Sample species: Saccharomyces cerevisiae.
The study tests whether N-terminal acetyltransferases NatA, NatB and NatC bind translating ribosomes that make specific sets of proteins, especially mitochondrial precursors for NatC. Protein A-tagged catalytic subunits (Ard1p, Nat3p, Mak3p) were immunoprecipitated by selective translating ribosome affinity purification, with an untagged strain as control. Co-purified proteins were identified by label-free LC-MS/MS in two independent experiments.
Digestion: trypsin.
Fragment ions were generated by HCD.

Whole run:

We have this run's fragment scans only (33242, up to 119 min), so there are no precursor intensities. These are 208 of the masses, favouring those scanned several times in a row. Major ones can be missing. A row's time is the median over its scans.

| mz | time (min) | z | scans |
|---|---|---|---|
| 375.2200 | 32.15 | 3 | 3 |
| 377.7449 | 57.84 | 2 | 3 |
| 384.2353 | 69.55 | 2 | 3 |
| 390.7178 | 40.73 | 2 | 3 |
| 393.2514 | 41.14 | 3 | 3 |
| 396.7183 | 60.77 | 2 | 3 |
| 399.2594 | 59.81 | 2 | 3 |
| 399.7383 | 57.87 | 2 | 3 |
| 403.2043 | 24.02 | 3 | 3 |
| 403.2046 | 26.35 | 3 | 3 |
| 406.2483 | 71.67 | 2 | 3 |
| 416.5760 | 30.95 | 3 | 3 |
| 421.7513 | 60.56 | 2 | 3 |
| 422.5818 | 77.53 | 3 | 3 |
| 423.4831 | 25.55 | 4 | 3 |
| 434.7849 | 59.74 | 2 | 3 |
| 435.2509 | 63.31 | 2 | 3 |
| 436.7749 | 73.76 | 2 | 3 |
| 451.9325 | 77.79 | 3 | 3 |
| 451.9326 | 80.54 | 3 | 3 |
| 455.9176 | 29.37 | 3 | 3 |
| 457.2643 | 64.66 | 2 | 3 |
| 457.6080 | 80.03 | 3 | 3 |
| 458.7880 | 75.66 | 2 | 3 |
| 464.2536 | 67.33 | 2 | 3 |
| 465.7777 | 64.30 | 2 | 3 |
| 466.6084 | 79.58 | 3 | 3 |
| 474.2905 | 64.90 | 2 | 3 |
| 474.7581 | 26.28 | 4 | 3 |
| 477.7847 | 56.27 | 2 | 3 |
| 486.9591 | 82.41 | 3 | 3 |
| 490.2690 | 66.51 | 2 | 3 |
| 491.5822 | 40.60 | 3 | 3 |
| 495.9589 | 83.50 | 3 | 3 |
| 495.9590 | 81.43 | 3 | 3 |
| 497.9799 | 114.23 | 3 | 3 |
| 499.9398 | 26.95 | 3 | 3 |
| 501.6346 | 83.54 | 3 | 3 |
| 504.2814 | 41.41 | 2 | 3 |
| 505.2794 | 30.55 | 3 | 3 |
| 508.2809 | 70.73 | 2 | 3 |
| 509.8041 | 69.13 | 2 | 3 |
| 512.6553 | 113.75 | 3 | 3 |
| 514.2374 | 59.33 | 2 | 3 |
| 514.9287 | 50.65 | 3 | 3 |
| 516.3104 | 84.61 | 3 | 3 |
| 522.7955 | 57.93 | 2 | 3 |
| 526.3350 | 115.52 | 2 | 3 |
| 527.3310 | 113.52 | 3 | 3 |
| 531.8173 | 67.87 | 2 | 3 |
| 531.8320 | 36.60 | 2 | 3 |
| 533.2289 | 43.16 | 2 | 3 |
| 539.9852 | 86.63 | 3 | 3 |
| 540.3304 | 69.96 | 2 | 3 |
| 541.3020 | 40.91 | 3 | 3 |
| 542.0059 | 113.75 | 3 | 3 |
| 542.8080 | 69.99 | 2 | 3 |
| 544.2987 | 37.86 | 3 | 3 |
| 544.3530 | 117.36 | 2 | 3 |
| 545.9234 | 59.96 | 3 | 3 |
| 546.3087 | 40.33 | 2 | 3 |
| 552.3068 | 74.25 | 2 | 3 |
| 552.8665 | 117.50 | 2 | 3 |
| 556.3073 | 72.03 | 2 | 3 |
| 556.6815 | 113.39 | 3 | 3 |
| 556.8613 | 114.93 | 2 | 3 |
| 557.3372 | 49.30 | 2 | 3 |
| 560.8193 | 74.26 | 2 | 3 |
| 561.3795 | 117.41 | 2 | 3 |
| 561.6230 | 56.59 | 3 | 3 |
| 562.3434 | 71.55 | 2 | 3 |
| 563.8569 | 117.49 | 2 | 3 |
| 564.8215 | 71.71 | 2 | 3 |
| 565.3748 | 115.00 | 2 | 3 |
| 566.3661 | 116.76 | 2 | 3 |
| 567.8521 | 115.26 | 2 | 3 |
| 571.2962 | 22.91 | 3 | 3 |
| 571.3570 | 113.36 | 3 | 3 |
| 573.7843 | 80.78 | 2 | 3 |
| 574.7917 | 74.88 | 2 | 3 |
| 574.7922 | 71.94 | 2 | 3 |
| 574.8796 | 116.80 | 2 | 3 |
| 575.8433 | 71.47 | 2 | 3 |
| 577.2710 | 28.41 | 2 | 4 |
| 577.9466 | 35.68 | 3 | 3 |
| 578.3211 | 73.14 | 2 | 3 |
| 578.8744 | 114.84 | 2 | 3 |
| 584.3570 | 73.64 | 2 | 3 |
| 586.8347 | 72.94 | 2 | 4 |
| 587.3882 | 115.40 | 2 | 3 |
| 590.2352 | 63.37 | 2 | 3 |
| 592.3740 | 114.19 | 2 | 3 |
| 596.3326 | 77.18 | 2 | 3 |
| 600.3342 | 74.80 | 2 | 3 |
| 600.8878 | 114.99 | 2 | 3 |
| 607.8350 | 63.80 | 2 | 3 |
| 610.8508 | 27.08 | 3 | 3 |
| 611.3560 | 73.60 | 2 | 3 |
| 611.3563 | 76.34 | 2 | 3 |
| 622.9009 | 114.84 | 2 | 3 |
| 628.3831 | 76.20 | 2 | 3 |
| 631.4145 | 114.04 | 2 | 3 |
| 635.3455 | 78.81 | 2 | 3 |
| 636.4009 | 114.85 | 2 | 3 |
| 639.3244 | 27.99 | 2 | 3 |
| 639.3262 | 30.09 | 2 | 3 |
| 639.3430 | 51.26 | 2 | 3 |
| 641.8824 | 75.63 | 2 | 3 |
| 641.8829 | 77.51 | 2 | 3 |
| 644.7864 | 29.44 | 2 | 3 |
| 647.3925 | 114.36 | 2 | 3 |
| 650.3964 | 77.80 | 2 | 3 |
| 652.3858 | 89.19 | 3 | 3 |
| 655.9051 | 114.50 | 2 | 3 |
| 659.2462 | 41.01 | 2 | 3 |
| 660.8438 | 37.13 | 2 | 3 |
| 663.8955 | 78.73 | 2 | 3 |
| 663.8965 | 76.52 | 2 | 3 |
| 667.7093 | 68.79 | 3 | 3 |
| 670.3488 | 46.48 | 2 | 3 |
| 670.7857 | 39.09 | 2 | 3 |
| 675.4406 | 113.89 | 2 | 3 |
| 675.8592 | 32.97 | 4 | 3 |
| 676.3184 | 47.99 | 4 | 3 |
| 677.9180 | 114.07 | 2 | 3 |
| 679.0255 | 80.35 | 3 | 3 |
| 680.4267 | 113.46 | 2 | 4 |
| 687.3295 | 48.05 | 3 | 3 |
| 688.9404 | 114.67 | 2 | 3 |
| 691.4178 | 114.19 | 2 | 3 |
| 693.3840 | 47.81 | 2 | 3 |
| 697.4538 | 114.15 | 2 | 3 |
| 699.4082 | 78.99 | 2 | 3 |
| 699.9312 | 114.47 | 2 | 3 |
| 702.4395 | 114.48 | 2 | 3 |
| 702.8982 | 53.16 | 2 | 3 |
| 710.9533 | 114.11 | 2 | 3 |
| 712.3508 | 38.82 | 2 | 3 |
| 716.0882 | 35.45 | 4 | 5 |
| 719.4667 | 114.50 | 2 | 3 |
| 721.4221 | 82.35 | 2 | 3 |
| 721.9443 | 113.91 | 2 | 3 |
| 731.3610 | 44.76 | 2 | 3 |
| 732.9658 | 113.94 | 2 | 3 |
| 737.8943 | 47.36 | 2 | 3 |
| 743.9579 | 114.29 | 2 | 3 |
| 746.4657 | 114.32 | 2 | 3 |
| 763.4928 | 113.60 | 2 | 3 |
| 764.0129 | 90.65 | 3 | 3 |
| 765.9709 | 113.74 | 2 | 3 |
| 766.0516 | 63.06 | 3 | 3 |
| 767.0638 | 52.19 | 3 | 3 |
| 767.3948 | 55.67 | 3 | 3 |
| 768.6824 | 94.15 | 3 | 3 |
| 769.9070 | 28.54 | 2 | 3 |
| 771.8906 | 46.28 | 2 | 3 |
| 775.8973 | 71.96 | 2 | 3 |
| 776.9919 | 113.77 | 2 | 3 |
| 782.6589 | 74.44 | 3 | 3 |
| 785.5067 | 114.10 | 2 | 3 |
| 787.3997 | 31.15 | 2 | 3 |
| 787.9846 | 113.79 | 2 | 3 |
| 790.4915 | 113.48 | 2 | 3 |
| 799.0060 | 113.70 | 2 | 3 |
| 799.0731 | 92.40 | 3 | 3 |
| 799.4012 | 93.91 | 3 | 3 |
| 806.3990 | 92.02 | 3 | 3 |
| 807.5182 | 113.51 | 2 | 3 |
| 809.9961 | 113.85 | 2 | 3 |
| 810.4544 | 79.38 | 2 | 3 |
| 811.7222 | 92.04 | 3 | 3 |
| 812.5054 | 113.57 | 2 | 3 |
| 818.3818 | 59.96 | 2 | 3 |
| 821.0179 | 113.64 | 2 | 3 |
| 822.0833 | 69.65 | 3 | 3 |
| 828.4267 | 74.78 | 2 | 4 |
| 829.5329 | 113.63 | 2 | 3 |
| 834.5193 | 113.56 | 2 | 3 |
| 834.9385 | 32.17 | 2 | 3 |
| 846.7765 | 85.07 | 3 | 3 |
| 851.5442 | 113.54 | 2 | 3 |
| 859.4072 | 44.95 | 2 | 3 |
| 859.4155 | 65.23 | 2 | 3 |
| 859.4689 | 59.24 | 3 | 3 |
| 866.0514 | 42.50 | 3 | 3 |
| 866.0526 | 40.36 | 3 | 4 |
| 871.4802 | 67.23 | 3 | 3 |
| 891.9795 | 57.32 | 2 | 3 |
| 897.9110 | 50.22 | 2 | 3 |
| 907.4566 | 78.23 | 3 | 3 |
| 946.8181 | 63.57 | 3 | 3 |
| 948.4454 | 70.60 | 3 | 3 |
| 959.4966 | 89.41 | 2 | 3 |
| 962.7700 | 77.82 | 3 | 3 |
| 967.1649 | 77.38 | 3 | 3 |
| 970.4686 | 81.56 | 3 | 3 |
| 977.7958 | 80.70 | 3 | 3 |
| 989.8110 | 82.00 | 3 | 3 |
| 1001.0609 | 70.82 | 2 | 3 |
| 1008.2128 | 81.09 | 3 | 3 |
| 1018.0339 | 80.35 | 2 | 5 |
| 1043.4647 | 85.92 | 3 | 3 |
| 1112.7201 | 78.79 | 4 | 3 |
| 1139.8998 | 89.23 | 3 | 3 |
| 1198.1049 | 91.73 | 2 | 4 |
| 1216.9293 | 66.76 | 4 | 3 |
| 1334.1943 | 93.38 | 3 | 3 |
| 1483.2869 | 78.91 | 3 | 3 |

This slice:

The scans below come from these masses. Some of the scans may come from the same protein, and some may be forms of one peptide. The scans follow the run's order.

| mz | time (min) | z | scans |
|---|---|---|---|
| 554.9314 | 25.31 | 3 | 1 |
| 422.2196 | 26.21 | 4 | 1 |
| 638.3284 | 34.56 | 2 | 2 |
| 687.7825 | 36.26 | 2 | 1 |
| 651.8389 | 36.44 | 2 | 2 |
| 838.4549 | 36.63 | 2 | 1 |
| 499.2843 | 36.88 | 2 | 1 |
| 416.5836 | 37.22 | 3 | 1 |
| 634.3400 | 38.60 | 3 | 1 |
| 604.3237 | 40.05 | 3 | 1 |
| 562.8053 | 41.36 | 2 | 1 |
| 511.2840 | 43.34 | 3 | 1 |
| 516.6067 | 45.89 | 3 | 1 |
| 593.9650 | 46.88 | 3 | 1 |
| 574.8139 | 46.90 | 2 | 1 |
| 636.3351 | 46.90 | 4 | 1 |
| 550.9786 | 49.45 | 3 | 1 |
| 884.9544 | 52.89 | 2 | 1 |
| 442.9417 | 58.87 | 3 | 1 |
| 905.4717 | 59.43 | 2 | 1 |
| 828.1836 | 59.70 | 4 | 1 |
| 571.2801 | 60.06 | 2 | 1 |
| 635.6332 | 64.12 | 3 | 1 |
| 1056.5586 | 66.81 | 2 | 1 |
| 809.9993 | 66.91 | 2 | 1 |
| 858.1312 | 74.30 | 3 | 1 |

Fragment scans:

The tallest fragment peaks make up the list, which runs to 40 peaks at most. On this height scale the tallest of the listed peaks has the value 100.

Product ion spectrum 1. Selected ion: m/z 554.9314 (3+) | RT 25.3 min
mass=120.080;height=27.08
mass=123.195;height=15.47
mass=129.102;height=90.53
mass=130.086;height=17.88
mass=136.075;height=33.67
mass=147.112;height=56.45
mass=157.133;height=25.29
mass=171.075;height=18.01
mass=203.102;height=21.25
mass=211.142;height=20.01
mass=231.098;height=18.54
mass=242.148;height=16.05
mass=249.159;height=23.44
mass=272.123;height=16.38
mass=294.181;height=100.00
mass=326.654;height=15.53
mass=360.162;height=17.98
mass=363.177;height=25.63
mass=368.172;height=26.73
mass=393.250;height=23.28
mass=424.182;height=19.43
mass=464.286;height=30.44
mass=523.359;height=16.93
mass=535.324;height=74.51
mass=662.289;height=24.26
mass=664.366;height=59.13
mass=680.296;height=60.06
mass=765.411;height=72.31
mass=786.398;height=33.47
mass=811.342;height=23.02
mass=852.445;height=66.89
Identified fragments: 294.181 y2; 129.102 y1-H2O; 535.324 y5; 765.411 y7; 852.445 y8; 680.296 b7; 664.366 y6; 147.112 y1; 464.286 y4; 120.080 immonium F; 363.177 b4; 662.289 b7-H2O; 393.250 y3; 811.342 b8; 203.102 int. ET-CO; 231.098 int. ET; 130.086 y1-NH3; 272.123 int. EAA; 242.148 int. AAV
Putative peptide: GPAHSETMSTEAAVFK (prob. 99%)

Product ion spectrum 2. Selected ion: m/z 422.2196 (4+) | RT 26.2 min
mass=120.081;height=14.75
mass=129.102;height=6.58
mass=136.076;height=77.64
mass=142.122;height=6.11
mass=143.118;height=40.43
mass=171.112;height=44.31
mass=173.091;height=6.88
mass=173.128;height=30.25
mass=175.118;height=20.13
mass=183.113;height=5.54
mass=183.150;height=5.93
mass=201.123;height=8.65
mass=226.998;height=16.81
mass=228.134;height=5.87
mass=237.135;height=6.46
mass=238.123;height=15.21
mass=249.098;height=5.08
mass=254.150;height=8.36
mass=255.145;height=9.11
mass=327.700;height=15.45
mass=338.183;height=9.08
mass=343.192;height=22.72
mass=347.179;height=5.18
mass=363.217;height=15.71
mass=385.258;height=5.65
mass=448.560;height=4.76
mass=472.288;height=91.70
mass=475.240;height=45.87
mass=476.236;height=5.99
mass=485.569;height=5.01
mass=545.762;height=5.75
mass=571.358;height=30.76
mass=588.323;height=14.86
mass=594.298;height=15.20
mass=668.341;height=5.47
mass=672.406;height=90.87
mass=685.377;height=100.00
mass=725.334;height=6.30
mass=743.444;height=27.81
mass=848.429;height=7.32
Identified fragments: 685.377 y5; 136.076 immonium Y; 475.240 y3; 343.192 b3; 175.118 y1; 238.123 y3 2+; 588.323 y4; 338.183 y2; 848.429 y6; 545.762 y8-NH3 2+; 448.560 y10 3+
Putative peptide: LTQHVQMYPLHYR (prob. 99%)

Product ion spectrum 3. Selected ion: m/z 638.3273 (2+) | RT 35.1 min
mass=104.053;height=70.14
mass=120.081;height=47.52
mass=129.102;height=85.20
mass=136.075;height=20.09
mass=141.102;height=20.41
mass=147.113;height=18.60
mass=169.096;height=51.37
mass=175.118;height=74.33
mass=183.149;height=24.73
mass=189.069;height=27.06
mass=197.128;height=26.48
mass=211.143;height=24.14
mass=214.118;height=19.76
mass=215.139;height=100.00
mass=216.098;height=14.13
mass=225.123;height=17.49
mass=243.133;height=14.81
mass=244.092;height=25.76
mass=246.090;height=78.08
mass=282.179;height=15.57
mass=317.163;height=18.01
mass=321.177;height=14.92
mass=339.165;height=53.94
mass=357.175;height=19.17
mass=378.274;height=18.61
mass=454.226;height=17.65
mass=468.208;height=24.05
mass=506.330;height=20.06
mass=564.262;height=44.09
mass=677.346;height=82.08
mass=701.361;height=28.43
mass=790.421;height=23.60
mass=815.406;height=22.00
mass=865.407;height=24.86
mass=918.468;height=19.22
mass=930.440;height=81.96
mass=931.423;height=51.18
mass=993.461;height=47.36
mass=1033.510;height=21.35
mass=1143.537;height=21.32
Identified fragments: 215.139 a2; 129.102 y1-H2O; 677.346 y6; 339.165 b3-H2O; 564.262 y5; 468.208 b4-H2O; 790.421 y7; 1033.510 y9; 357.175 b3; 147.113 y1; 225.123 b2-H2O; 321.177 y3; 243.133 b2
Putative peptide: ELNELLNESSK (prob. 99%)
Further peaks fit a co-eluting peptide: MGGVDNSYYLR (2+, m/z 637.80): 175.118 y1; 189.069 b2; 246.090 b3; 701.361 y5; 815.406 y6; 1143.537 y10

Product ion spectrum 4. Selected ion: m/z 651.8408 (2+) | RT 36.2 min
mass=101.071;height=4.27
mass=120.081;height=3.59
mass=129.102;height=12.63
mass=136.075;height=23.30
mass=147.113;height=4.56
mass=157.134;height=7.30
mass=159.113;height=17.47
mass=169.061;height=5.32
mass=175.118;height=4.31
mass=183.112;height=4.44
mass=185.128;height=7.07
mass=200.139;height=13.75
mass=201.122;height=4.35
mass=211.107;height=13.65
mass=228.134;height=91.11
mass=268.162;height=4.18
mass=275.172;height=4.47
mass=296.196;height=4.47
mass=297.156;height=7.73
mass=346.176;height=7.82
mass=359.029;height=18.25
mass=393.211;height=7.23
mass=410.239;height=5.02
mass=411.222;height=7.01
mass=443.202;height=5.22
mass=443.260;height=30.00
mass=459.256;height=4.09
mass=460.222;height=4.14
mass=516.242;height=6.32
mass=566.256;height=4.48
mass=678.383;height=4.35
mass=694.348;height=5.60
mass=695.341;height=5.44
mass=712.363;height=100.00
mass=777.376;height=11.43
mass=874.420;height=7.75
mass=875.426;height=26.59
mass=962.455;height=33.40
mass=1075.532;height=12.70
Identified fragments: no ion series assigned
Putative peptide: unassigned

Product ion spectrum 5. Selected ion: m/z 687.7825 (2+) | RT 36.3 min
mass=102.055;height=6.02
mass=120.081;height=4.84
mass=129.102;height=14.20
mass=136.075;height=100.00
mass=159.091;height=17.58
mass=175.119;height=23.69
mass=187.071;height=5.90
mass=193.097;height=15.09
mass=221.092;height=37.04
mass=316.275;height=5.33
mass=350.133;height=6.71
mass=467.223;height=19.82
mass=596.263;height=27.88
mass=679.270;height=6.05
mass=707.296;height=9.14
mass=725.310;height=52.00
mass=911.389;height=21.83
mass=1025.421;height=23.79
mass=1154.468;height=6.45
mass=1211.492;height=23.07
Identified fragments: 136.075 immonium Y; 725.310 y5; 221.092 b2; 596.263 y4; 1025.421 y7; 175.119 y1; 1211.492 y9; 911.389 y6; 467.223 y3; 159.091 immonium W; 193.097 a2; 707.296 y5-H2O; 350.133 b3; 1154.468 y8; 679.270 precursor-NH3 2+; 102.055 immonium E; 187.071 int. GE
Putative peptide: YGENWEEYER (prob. 99%)

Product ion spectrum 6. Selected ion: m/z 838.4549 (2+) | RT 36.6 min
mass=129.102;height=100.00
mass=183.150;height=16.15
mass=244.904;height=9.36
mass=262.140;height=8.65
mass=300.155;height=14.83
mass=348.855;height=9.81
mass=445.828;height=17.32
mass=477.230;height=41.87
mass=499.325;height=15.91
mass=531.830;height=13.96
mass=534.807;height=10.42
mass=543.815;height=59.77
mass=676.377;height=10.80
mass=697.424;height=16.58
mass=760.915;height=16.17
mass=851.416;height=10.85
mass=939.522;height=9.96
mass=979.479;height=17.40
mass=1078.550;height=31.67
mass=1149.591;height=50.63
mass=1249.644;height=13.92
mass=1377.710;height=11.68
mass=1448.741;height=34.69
Identified fragments: 129.102 y1-H2O; 1149.591 y10; 477.230 y4; 1448.741 y13; 1078.550 y9; 979.479 y8; 697.424 b7; 300.155 int. VAE; 1377.710 y12; 851.416 y7; 939.522 b9; 262.140 y2
Putative peptide: KVAEVAVQNFITNDK (prob. 99%)

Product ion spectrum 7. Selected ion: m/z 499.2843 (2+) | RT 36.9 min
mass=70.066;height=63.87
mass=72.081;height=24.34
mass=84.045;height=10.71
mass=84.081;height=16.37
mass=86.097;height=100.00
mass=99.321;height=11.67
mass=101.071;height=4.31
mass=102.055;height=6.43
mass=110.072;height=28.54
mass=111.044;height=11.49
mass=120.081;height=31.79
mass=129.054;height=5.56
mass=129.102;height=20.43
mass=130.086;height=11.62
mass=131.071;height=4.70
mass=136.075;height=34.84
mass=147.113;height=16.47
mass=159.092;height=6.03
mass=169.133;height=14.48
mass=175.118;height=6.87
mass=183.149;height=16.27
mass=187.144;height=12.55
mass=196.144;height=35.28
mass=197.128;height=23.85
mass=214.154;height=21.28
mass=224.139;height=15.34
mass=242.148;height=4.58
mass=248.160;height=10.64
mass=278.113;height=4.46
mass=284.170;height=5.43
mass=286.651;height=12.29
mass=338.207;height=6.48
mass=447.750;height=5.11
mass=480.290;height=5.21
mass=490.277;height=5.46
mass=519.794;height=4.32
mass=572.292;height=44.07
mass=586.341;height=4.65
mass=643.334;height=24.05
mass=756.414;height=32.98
Identified fragments: 86.097 immonium L/I; 70.066 immonium P; 572.292 y4; 756.414 y6; 643.334 y5; 214.154 a2; 224.139 b2-H2O; 286.651 y4 2+; 84.045 immonium Q-NH3; 175.118 y1; 338.207 b3-NH3; 159.092 immonium W; 490.277 precursor-H2O 2+; 242.148 b2; 101.071 a1
Putative peptide: QILAPNWR (prob. 95%)

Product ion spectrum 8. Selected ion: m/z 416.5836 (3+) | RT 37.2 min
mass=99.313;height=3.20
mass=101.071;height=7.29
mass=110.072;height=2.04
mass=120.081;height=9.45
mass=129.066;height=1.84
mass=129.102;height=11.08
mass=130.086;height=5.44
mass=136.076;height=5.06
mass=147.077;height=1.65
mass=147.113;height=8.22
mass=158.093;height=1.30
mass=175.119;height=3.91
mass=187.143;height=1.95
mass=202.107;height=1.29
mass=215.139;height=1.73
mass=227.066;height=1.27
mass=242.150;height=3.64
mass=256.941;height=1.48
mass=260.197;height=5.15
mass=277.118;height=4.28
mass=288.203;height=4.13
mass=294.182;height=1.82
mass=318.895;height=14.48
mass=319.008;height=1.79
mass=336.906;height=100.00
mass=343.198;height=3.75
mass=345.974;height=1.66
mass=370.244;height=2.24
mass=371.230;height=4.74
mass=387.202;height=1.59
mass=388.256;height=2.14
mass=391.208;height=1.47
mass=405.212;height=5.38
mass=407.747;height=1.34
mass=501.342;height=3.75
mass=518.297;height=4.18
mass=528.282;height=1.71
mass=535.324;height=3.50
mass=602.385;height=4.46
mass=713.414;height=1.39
Identified fragments: 129.102 y1-H2O; 120.081 immonium F; 147.113 y1; 101.071 immonium Q; 130.086 y1-NH3; 405.212 b3; 260.197 y2; 371.230 y3-NH3; 602.385 y5; 518.297 b4; 343.198 int. LQT; 501.342 y4; 370.244 y3-H2O; 388.256 y3; 387.202 b3-H2O; 713.414 y6-NH3
Putative peptide: KFELQTIQIK (prob. 99%)

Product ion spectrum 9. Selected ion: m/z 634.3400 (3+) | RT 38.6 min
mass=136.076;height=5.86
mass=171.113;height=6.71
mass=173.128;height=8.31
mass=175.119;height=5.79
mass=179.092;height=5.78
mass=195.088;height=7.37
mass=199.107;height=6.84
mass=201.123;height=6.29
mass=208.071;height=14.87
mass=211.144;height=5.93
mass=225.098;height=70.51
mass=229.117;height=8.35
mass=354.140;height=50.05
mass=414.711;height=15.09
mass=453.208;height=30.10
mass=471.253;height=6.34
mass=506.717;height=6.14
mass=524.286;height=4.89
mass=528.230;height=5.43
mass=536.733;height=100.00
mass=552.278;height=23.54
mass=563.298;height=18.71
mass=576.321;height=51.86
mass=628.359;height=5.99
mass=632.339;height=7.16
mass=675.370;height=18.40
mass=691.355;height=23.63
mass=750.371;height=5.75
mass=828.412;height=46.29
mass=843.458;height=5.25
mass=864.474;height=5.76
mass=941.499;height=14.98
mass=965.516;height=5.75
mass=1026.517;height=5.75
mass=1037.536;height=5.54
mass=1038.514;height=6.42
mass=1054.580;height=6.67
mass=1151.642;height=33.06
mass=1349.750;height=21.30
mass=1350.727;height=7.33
Identified fragments: 225.098 b2; 576.321 y10 2+; 354.140 b3; 828.412 y7; 1151.642 y10; 453.208 b4; 691.355 y6; 552.278 b5; 1349.750 y12; 563.298 y5; 675.370 y12 2+; 414.711 y7 2+; 941.499 y8; 229.117 int. EV; 173.128 int. IS-CO; 199.107 int. PT; 171.113 int. PT-CO; 1054.580 y9; 471.253 y8 2+; 201.123 int. IS; 211.144 int. PL; 175.119 y1; 750.371 b7; 524.286 a5
Putative peptide: SHEVVPTPLIHQISGMR (prob. 99%)

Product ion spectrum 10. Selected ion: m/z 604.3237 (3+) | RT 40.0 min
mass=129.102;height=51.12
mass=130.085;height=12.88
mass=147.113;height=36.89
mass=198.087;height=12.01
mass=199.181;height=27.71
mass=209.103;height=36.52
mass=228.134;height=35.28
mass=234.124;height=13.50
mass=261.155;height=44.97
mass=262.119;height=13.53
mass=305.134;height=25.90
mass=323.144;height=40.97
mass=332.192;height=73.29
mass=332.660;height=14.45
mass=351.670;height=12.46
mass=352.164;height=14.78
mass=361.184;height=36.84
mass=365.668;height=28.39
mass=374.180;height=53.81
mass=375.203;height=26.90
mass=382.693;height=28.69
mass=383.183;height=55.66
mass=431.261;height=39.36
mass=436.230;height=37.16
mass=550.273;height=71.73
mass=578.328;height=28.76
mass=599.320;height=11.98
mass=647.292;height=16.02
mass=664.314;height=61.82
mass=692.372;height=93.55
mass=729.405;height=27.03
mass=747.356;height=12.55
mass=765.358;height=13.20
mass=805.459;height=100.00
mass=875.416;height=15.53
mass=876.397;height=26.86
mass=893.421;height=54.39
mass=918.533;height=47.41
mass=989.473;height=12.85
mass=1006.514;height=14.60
Identified fragments: 805.459 y7; 692.372 y6; 332.192 y3; 550.273 b5; 664.314 b6; 383.183 b7 2+; 893.421 b8; 374.180 b7-H2O 2+; 129.102 y1-H2O; 918.533 y8; 261.155 y2; 323.144 b3; 431.261 y4; 436.230 b4; 147.113 y1; 361.184 int. NFV; 209.103 b2; 228.134 int. NL; 578.328 y5; 375.203 int. INF; 876.397 b8-NH3; 305.134 b3-H2O; 647.292 b6-NH3; 875.416 b8-H2O; 1006.514 b9; 332.660 b6 2+; 262.119 int. NF; 234.124 int. NF-CO; 765.358 b7; 130.085 y1-NH3; 989.473 b9-NH3; 747.356 b7-H2O
Putative peptide: HANLNNTQIINFVANK (prob. 99%)

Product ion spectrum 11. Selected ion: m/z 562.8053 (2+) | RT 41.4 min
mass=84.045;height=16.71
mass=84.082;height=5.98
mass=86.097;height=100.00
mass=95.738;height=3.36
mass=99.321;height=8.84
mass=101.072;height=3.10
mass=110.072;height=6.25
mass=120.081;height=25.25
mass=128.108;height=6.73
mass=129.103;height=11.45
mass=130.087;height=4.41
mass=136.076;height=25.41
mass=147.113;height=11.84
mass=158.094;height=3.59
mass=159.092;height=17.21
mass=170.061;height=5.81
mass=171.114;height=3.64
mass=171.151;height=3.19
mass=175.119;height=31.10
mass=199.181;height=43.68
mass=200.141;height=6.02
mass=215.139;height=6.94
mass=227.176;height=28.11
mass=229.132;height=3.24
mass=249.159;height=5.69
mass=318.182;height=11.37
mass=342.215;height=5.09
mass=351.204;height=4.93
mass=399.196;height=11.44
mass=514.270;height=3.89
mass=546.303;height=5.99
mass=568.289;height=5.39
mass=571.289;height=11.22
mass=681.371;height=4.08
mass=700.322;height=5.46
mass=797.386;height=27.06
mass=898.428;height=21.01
Identified fragments: 86.097 immonium L/I; 199.181 a2; 227.176 b2; 797.386 y7; 136.076 immonium Y; 120.081 immonium F; 898.428 y8; 84.045 immonium E-H2O; 147.113 y1; 129.103 y1-H2O; 399.196 y7 2+; 571.289 y5; 215.139 int. LT; 84.082 immonium K-NH3; 351.204 y3; 130.087 y1-NH3; 514.270 y4
Putative peptide: ILTPEGYGFK (prob. 99%)

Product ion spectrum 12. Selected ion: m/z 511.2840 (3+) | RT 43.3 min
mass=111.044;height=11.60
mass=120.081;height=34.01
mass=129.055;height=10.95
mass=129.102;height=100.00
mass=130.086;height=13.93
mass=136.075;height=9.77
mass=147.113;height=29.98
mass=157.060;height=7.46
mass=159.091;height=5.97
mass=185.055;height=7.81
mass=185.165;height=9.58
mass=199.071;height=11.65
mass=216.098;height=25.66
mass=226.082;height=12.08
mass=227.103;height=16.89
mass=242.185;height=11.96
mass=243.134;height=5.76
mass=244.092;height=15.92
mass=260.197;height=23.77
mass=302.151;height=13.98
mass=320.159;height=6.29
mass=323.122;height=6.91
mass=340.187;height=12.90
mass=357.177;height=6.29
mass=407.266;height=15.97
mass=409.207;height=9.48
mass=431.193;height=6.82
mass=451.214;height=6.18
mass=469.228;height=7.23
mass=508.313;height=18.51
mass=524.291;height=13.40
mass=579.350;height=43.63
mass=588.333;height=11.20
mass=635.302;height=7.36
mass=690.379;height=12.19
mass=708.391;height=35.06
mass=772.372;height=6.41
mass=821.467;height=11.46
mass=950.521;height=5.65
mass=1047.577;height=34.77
Identified fragments: 129.102 y1-H2O; 579.350 y5; 708.391 y6; 1047.577 y9; 120.081 immonium F; 147.113 y1; 216.098 a2; 260.197 y2; 508.313 y4; 227.103 int. PE; 407.266 y3; 244.092 b2; 302.151 int. ATF-H2O; 130.086 y1-NH3; 524.291 y9 2+; 340.187 int. PEL; 690.379 y6-H2O; 226.082 b2-H2O; 242.185 y2-H2O; 821.467 y7; 588.333 y10 2+; 469.228 int. PELE; 320.159 int. ATF; 357.177 b3; 243.134 int. EL; 950.521 y8
Putative peptide: NELKPELEATFLK (prob. 99%)

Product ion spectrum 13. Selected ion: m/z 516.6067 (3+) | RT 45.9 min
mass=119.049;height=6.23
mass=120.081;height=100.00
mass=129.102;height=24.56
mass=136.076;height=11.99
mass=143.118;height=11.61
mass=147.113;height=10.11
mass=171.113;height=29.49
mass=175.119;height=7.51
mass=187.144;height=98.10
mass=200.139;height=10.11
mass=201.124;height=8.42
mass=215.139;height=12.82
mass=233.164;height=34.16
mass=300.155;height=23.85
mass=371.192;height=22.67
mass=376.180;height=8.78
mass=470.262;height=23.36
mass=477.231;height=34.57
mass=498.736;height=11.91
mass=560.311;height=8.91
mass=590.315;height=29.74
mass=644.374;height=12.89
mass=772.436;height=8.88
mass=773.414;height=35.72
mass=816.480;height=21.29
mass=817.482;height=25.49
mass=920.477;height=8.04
Identified fragments: 120.081 immonium F; 187.144 int. IT-CO; 477.231 y4; 590.315 y5; 171.113 b2; 129.102 y1-H2O; 300.155 b3; 470.262 b5; 371.192 int. AEVA; 215.139 int. IT; 143.118 a2; 147.113 y1; 376.180 y3
Putative peptide: VAEVAVQNFITNDK (prob. 99%)

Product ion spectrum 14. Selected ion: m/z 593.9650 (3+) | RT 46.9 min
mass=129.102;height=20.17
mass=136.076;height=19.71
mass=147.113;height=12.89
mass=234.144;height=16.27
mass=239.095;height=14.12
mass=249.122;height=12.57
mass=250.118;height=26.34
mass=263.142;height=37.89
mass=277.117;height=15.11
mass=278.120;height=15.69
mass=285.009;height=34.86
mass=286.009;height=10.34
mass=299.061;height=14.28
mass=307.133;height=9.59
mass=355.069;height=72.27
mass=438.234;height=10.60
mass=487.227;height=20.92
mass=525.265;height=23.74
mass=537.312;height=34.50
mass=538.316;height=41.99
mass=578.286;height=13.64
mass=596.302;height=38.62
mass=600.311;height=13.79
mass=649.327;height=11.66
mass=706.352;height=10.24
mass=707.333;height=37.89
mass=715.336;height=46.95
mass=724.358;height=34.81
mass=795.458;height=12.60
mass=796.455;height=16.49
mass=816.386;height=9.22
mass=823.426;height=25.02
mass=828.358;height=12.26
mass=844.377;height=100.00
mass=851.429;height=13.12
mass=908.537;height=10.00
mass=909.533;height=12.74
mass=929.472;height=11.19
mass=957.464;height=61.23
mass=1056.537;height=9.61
Identified fragments: 844.377 b7; 957.464 b8; 715.336 b6; 596.302 y6; 707.333 y7-NH3; 724.358 y7; 823.426 y8; 525.265 y5; 487.227 b4; 129.102 y1-H2O; 234.144 y2; 600.311 b5; 147.113 y1; 929.472 a8; 438.234 y4; 706.352 y7-H2O; 1056.537 b9; 816.386 a7
Putative peptide: RTDNLDELVQASGFSK (prob. 99%)

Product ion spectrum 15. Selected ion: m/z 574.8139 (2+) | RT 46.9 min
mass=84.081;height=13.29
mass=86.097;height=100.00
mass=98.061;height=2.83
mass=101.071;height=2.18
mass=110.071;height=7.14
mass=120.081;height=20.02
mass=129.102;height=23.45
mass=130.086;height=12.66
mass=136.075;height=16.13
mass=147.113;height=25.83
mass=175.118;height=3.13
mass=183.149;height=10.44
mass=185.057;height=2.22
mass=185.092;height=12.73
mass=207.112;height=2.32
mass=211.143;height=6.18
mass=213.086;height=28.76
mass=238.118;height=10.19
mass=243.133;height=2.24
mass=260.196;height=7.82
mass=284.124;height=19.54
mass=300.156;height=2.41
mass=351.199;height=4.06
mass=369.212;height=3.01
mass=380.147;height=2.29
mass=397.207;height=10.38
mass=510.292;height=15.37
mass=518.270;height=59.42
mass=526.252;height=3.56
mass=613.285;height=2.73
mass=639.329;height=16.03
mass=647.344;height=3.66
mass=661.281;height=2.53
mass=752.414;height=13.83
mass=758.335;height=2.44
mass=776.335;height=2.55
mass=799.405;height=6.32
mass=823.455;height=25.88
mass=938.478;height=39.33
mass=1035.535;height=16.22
Identified fragments: 86.097 immonium L/I; 518.270 y9 2+; 938.478 y8; 213.086 int. PD; 823.455 y7; 147.113 y1; 129.102 y1-H2O; 284.124 int. PDA; 1035.535 y9; 136.075 immonium Y; 639.329 b6; 510.292 b5; 752.414 y6; 84.081 immonium K-NH3; 185.092 int. PD-CO; 130.086 y1-NH3; 183.149 a2; 397.207 b4; 260.196 y2; 211.143 b2; 526.252 int. PDAIE; 369.212 a4; 613.285 int. PDAIES; 300.156 int. DAI; 380.147 int. ESY; 243.133 int. IE
Putative peptide: IPDAIESYIK (prob. 99%)

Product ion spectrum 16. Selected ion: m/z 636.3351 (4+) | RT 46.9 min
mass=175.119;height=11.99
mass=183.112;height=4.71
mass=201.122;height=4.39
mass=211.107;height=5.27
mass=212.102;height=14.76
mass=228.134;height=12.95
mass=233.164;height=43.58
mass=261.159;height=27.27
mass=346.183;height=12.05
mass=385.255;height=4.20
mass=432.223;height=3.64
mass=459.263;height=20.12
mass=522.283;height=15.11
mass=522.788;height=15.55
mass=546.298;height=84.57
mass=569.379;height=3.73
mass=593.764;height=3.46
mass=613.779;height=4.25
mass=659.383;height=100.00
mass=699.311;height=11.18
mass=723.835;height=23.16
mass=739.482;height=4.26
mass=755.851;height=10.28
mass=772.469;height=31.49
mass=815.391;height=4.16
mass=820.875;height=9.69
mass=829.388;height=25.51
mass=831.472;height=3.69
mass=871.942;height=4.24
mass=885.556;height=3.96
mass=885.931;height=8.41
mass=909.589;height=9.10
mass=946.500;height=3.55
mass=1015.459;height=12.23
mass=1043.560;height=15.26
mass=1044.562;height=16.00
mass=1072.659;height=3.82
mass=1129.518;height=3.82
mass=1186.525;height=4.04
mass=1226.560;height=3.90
Identified fragments: 659.383 y6; 546.298 y5; 233.164 a2; 772.469 y7; 261.159 b2; 829.388 b15 2+; 723.835 b13 2+; 459.263 y4; 212.102 int. NP; 228.134 int. NL; 346.183 y3; 175.119 y1; 820.875 b15-NH3 2+; 885.931 b16 2+; 183.112 int. LS-H2O; 201.122 int. LS; 885.556 y8; 432.223 b4
Putative peptide: FLGNPATLHHEDNPNLLLSINGR (prob. 90%)

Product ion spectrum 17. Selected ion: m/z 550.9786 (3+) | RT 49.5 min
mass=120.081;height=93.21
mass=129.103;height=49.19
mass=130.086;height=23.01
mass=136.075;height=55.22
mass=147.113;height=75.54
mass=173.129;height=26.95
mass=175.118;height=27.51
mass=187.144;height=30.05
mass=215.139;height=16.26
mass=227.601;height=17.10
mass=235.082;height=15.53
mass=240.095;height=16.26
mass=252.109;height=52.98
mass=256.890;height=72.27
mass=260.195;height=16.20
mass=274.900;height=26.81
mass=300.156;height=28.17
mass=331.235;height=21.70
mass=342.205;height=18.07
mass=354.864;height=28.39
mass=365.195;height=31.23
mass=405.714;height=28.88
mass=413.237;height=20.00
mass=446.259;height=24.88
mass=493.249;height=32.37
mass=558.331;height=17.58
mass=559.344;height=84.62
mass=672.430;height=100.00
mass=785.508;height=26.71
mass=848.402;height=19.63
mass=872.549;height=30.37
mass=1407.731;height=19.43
Identified fragments: 672.430 y6; 559.344 y5; 147.113 y1; 252.109 b2; 129.103 y1-H2O; 493.249 b4; 365.195 b3; 872.549 y8; 300.156 int. LDA; 785.508 y7; 446.259 y4; 130.086 y1-NH3; 331.235 y3; 413.237 int. LLDA; 848.402 b8-H2O; 342.205 int. LLD; 260.195 y2; 235.082 b2-NH3
Putative peptide: NHIQQGTSLLLDALK (prob. 99%)

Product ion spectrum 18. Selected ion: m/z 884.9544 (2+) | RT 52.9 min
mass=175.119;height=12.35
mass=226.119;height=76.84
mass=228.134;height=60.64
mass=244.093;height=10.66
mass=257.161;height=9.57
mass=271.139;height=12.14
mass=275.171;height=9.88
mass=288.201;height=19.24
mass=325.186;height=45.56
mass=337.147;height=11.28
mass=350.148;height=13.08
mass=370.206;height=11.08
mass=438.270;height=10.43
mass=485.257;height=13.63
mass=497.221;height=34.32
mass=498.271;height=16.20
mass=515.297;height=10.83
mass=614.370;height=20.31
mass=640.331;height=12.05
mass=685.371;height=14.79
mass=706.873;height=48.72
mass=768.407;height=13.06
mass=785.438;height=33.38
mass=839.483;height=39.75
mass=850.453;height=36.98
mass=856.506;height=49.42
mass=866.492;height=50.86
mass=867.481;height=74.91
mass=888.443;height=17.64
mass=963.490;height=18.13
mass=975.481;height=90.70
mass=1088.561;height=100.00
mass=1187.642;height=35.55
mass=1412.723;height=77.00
Identified fragments: 1088.561 y9; 975.481 y8; 1412.723 y12; 226.119 int. PQ; 228.134 b2; 706.873 y12 2+; 325.186 int. PQV; 1187.642 y10; 288.201 y2; 888.443 y7; 485.257 int. LEEL; 175.119 y1; 640.331 int. PQVLSD; 244.093 int. NE; 438.270 int. PQVL
Putative peptide: INEPQVLSDNLEELR (prob. 99%)

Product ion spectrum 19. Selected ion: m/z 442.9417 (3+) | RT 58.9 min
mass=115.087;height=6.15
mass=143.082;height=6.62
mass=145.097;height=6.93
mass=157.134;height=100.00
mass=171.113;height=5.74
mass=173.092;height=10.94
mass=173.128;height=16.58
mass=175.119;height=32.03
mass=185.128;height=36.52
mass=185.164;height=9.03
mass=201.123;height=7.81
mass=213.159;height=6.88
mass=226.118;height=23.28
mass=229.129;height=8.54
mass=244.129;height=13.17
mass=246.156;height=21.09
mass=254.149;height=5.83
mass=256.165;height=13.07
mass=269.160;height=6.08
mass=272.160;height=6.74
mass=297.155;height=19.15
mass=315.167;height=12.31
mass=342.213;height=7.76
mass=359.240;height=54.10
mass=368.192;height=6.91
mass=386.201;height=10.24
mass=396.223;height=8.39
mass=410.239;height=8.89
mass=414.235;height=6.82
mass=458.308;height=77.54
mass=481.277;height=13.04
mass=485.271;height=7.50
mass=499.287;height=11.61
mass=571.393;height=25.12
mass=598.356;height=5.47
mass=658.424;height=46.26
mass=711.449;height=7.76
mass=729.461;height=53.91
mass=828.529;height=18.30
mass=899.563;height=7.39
Identified fragments: 729.461 y6; 410.239 b4-H2O; 711.449 b7; 485.271 b5; 899.563 y8; 598.356 b6
Putative peptide: NVITGLIKPPFK (prob. 80%)

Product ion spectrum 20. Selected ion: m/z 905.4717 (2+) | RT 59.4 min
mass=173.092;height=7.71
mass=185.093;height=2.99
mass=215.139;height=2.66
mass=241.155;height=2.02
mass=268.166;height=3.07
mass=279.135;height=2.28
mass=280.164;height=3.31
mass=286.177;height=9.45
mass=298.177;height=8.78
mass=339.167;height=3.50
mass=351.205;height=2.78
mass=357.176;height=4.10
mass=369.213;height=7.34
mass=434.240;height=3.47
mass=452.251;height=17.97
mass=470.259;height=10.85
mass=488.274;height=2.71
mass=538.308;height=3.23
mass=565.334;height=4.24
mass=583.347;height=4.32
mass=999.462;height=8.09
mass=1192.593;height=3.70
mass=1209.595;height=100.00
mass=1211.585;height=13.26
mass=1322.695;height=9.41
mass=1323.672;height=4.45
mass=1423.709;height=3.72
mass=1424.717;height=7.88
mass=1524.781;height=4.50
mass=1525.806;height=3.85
Identified fragments: 1209.595 y10; 470.259 b5-H2O; 286.177 b3; 1322.695 y11; 298.177 int. PIS; 999.462 y8; 173.092 b2; 369.213 b4-H2O; 1524.781 y13; 583.347 b6-H2O; 1423.709 y12; 1192.593 y10-NH3; 538.308 y4; 268.166 b3-H2O; 488.274 b5; 215.139 int. IT
Putative peptide: TAITTLPISNMEYLSR (prob. 90%)

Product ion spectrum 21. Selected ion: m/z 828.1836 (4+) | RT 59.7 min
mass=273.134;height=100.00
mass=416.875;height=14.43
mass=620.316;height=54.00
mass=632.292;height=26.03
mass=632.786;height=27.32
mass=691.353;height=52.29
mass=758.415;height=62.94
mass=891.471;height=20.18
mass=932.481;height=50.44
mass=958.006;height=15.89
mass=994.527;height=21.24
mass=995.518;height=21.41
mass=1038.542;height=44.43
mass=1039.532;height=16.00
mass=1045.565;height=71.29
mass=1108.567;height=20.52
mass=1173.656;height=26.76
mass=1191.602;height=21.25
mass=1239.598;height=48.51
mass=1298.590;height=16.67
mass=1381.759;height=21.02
Identified fragments: 1045.565 y10; 758.415 y7; 932.481 y9; 1173.656 y11; 1191.602 b11-H2O; 994.527 b9; 1108.567 b10
Putative peptide: IITHPNFNGNTLDNDIMLIKLSSPATLNSR (prob. 60%)

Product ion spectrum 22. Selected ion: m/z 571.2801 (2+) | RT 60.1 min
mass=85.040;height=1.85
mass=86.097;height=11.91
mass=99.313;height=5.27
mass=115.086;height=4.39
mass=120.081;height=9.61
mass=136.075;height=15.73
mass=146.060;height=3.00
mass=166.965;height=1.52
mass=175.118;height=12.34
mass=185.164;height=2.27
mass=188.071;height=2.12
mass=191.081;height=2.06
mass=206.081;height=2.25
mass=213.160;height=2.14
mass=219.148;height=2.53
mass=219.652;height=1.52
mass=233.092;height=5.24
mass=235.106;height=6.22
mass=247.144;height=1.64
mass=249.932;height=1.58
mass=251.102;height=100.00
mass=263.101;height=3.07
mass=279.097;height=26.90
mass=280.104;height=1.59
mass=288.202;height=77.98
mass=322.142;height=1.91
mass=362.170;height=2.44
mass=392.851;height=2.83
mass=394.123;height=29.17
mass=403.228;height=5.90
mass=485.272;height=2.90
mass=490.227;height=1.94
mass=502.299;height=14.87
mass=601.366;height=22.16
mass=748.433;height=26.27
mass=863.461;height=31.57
Identified fragments: 251.102 a2; 288.202 y2; 863.461 y7; 394.123 b3; 279.097 b2; 748.433 y6; 601.366 y5; 136.075 immonium Y; 502.299 y4; 175.118 y1; 86.097 immonium L/I; 120.081 immonium F; 235.106 int. DF-CO; 403.228 y3; 263.101 int. DF; 485.272 y4-NH3; 219.148 int. FV-CO; 362.170 int. DFV; 247.144 int. FV
Putative peptide: DYDFVVDLR (prob. 99%)

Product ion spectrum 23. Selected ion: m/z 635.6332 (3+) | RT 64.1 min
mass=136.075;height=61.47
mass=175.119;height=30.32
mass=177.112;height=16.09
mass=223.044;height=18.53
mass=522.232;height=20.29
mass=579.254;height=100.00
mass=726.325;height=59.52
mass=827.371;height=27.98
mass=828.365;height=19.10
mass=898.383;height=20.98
Identified fragments: 579.254 y5; 136.075 immonium Y; 726.325 y6; 175.119 y1; 827.371 y7; 522.232 y4
Putative peptide: YNNLETSLAATFGSMER with an M+1 precursor (prob. 85%)

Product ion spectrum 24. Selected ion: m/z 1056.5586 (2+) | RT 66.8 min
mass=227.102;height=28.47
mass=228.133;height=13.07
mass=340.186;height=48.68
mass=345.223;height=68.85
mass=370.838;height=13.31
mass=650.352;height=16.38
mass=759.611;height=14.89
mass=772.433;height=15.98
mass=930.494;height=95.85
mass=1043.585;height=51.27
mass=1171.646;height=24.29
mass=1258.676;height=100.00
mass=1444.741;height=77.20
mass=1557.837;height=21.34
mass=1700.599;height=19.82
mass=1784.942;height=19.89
Identified fragments: 1258.676 y12; 930.494 y9; 1444.741 y13; 345.223 y3; 1043.585 y10; 340.186 int. PEL; 227.102 int. PE; 1171.646 y11; 1557.837 y14; 650.352 b6-H2O; 772.433 y7; 228.133 b2
Putative peptide: INTPELWSQIGTAQLDGLR (prob. 99%)

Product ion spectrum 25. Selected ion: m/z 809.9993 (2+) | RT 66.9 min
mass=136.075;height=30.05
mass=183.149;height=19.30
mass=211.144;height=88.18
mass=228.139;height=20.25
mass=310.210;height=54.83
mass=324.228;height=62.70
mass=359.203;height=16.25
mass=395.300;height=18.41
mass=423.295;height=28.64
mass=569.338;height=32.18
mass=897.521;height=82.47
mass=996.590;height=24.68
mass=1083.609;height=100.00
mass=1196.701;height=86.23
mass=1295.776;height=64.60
Identified fragments: 1083.609 y10; 211.144 b2; 1196.701 y11; 897.521 y8; 1295.776 y12; 324.228 b3; 310.210 int. PIV; 569.338 y5; 423.295 b4; 996.590 y9; 183.149 a2; 395.300 a4; 359.203 y3
Putative peptide: LPIVLSVSQLPLPSR (prob. 99%)

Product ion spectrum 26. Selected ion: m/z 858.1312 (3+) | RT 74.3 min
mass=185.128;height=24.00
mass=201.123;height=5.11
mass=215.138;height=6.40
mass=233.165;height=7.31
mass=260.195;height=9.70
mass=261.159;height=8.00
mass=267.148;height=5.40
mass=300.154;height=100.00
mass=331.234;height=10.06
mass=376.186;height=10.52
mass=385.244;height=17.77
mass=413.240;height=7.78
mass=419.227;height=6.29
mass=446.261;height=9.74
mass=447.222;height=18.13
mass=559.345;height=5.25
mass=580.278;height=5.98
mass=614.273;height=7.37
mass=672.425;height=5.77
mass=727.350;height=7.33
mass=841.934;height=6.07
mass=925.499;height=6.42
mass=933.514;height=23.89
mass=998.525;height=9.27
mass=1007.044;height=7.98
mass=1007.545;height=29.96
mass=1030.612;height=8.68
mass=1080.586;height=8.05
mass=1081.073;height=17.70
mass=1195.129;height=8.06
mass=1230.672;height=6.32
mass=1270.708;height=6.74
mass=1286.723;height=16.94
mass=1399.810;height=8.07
Compared with scan 17, this peptide measures about 921.46 Da heavier. The peaks in common include scan 17's y2, y3, y4, y5 and y6.
Identified fragments: 300.154 b3; 185.128 b2; 933.514 y17 2+; 447.222 int. ADLF; 385.244 a4; 1286.723 y12; 376.186 int. DLF; 331.234 y3; 446.261 y4; 260.195 y2; 998.525 b18-H2O 2+; 1030.612 y10; 1399.810 y13; 1080.586 y19 2+; 261.159 int. LF; 1007.044 y18 2+; 413.240 b4; 233.165 int. LF-CO; 672.425 y6; 559.345 y5; 201.123 int. SL
Putative peptide: IADLFFSQNHIQQGTSLLLDALK (prob. 99%)

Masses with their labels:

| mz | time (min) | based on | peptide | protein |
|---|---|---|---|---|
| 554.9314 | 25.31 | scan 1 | GPAHSETMSTEAAVFK | UTP22 |
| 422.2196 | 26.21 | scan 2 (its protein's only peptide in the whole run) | LTQHVQMYPLHYR | HIR2 (rests on one peptide) |
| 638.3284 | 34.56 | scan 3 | ELNELLNESSK | CWC25 |
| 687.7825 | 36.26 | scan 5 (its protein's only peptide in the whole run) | YGENWEEYER | ERG24 (rests on one peptide) |
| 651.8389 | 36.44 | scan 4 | not assigned | - |
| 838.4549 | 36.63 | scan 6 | KVAEVAVQNFITNDK | SUP45 |
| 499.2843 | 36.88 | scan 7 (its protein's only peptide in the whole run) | QILAPNWR | APL3 (rests on one peptide) |
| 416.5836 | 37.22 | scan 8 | KFELQTIQIK | LOA1 |
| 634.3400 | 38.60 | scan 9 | SHEVVPTPLIHQISGMR | RIO2 |
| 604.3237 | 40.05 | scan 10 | HANLNNTQIINFVANK | CHC1 |
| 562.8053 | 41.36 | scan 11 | ILTPEGYGFK | UTP22 |
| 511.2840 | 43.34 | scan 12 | NELKPELEATFLK | UTP22 |
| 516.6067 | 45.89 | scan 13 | VAEVAVQNFITNDK | SUP45 |
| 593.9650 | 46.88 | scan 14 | RTDNLDELVQASGFSK | RIO2 |
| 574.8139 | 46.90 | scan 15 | IPDAIESYIK | CHC1 |
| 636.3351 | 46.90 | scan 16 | FLGNPATLHHEDNPNLLLSINGR | MSK1 |
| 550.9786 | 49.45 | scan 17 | NHIQQGTSLLLDALK | CHC1 |
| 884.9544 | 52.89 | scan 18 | INEPQVLSDNLEELR | LOA1 |
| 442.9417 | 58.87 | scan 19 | NVITGLIKPPFK (uncertain) | a variant or close relative of UTP22, if the peptide is right |
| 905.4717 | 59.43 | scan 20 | TAITTLPISNMEYLSR | LOA1 |
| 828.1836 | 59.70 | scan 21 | IITHPNFNGNTLDNDIMLIKLSSPATLNSR (uncertain) | Trypsin (P00761) of Sus scrofa, a contaminant, if the peptide is right |
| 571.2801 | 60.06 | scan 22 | DYDFVVDLR | UTP22 |
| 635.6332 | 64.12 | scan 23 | YNNLETSLAATFGSMER with an M+1 precursor | UTP22 |
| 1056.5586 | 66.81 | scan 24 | INTPELWSQIGTAQLDGLR | CHC1 |
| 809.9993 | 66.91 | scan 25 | LPIVLSVSQLPLPSR | MSK1 |
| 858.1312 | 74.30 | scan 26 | IADLFFSQNHIQQGTSLLLDALK | CHC1 |

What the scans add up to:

- Scans 1, 11, 12, 22 and 23: 5 peptides of U3 small nucleolar RNA-associated protein 22 (UTP22, P53254). These scans cover residues 536-552, 631-646, 842-851, 872-884 and 1095-1103 of its 1237 residues. Scan 19 may belong here too.
- Scans 6 and 13: 2 peptides of Eukaryotic peptide chain release factor subunit 1 (SUP45, P12385). These scans cover residues 201-215 of its 437 residues.
- Scans 8, 18 and 20: 3 peptides of Lysophosphatidic acid:oleoyl-CoA acyltransferase 1 (LOA1, Q06508). These scans cover residues 209-218, 222-237 and 249-263 of its 300 residues.
- Scans 9 and 14: 2 peptides of Serine/threonine-protein kinase RIO2 (RIO2, P40160). These scans cover residues 28-44 and 317-332 of its 425 residues.
- Scans 10, 15, 17, 24 and 26: 5 peptides of Clathrin heavy chain (CHC1, P22137). These scans cover residues 148-163, 555-577 and 1108-1136 of its 1653 residues.
- Scans 16 and 25: 2 peptides of Lysine--tRNA ligase, mitochondrial (MSK1, P32048). These scans cover residues 84-106 and 190-204 of its 576 residues.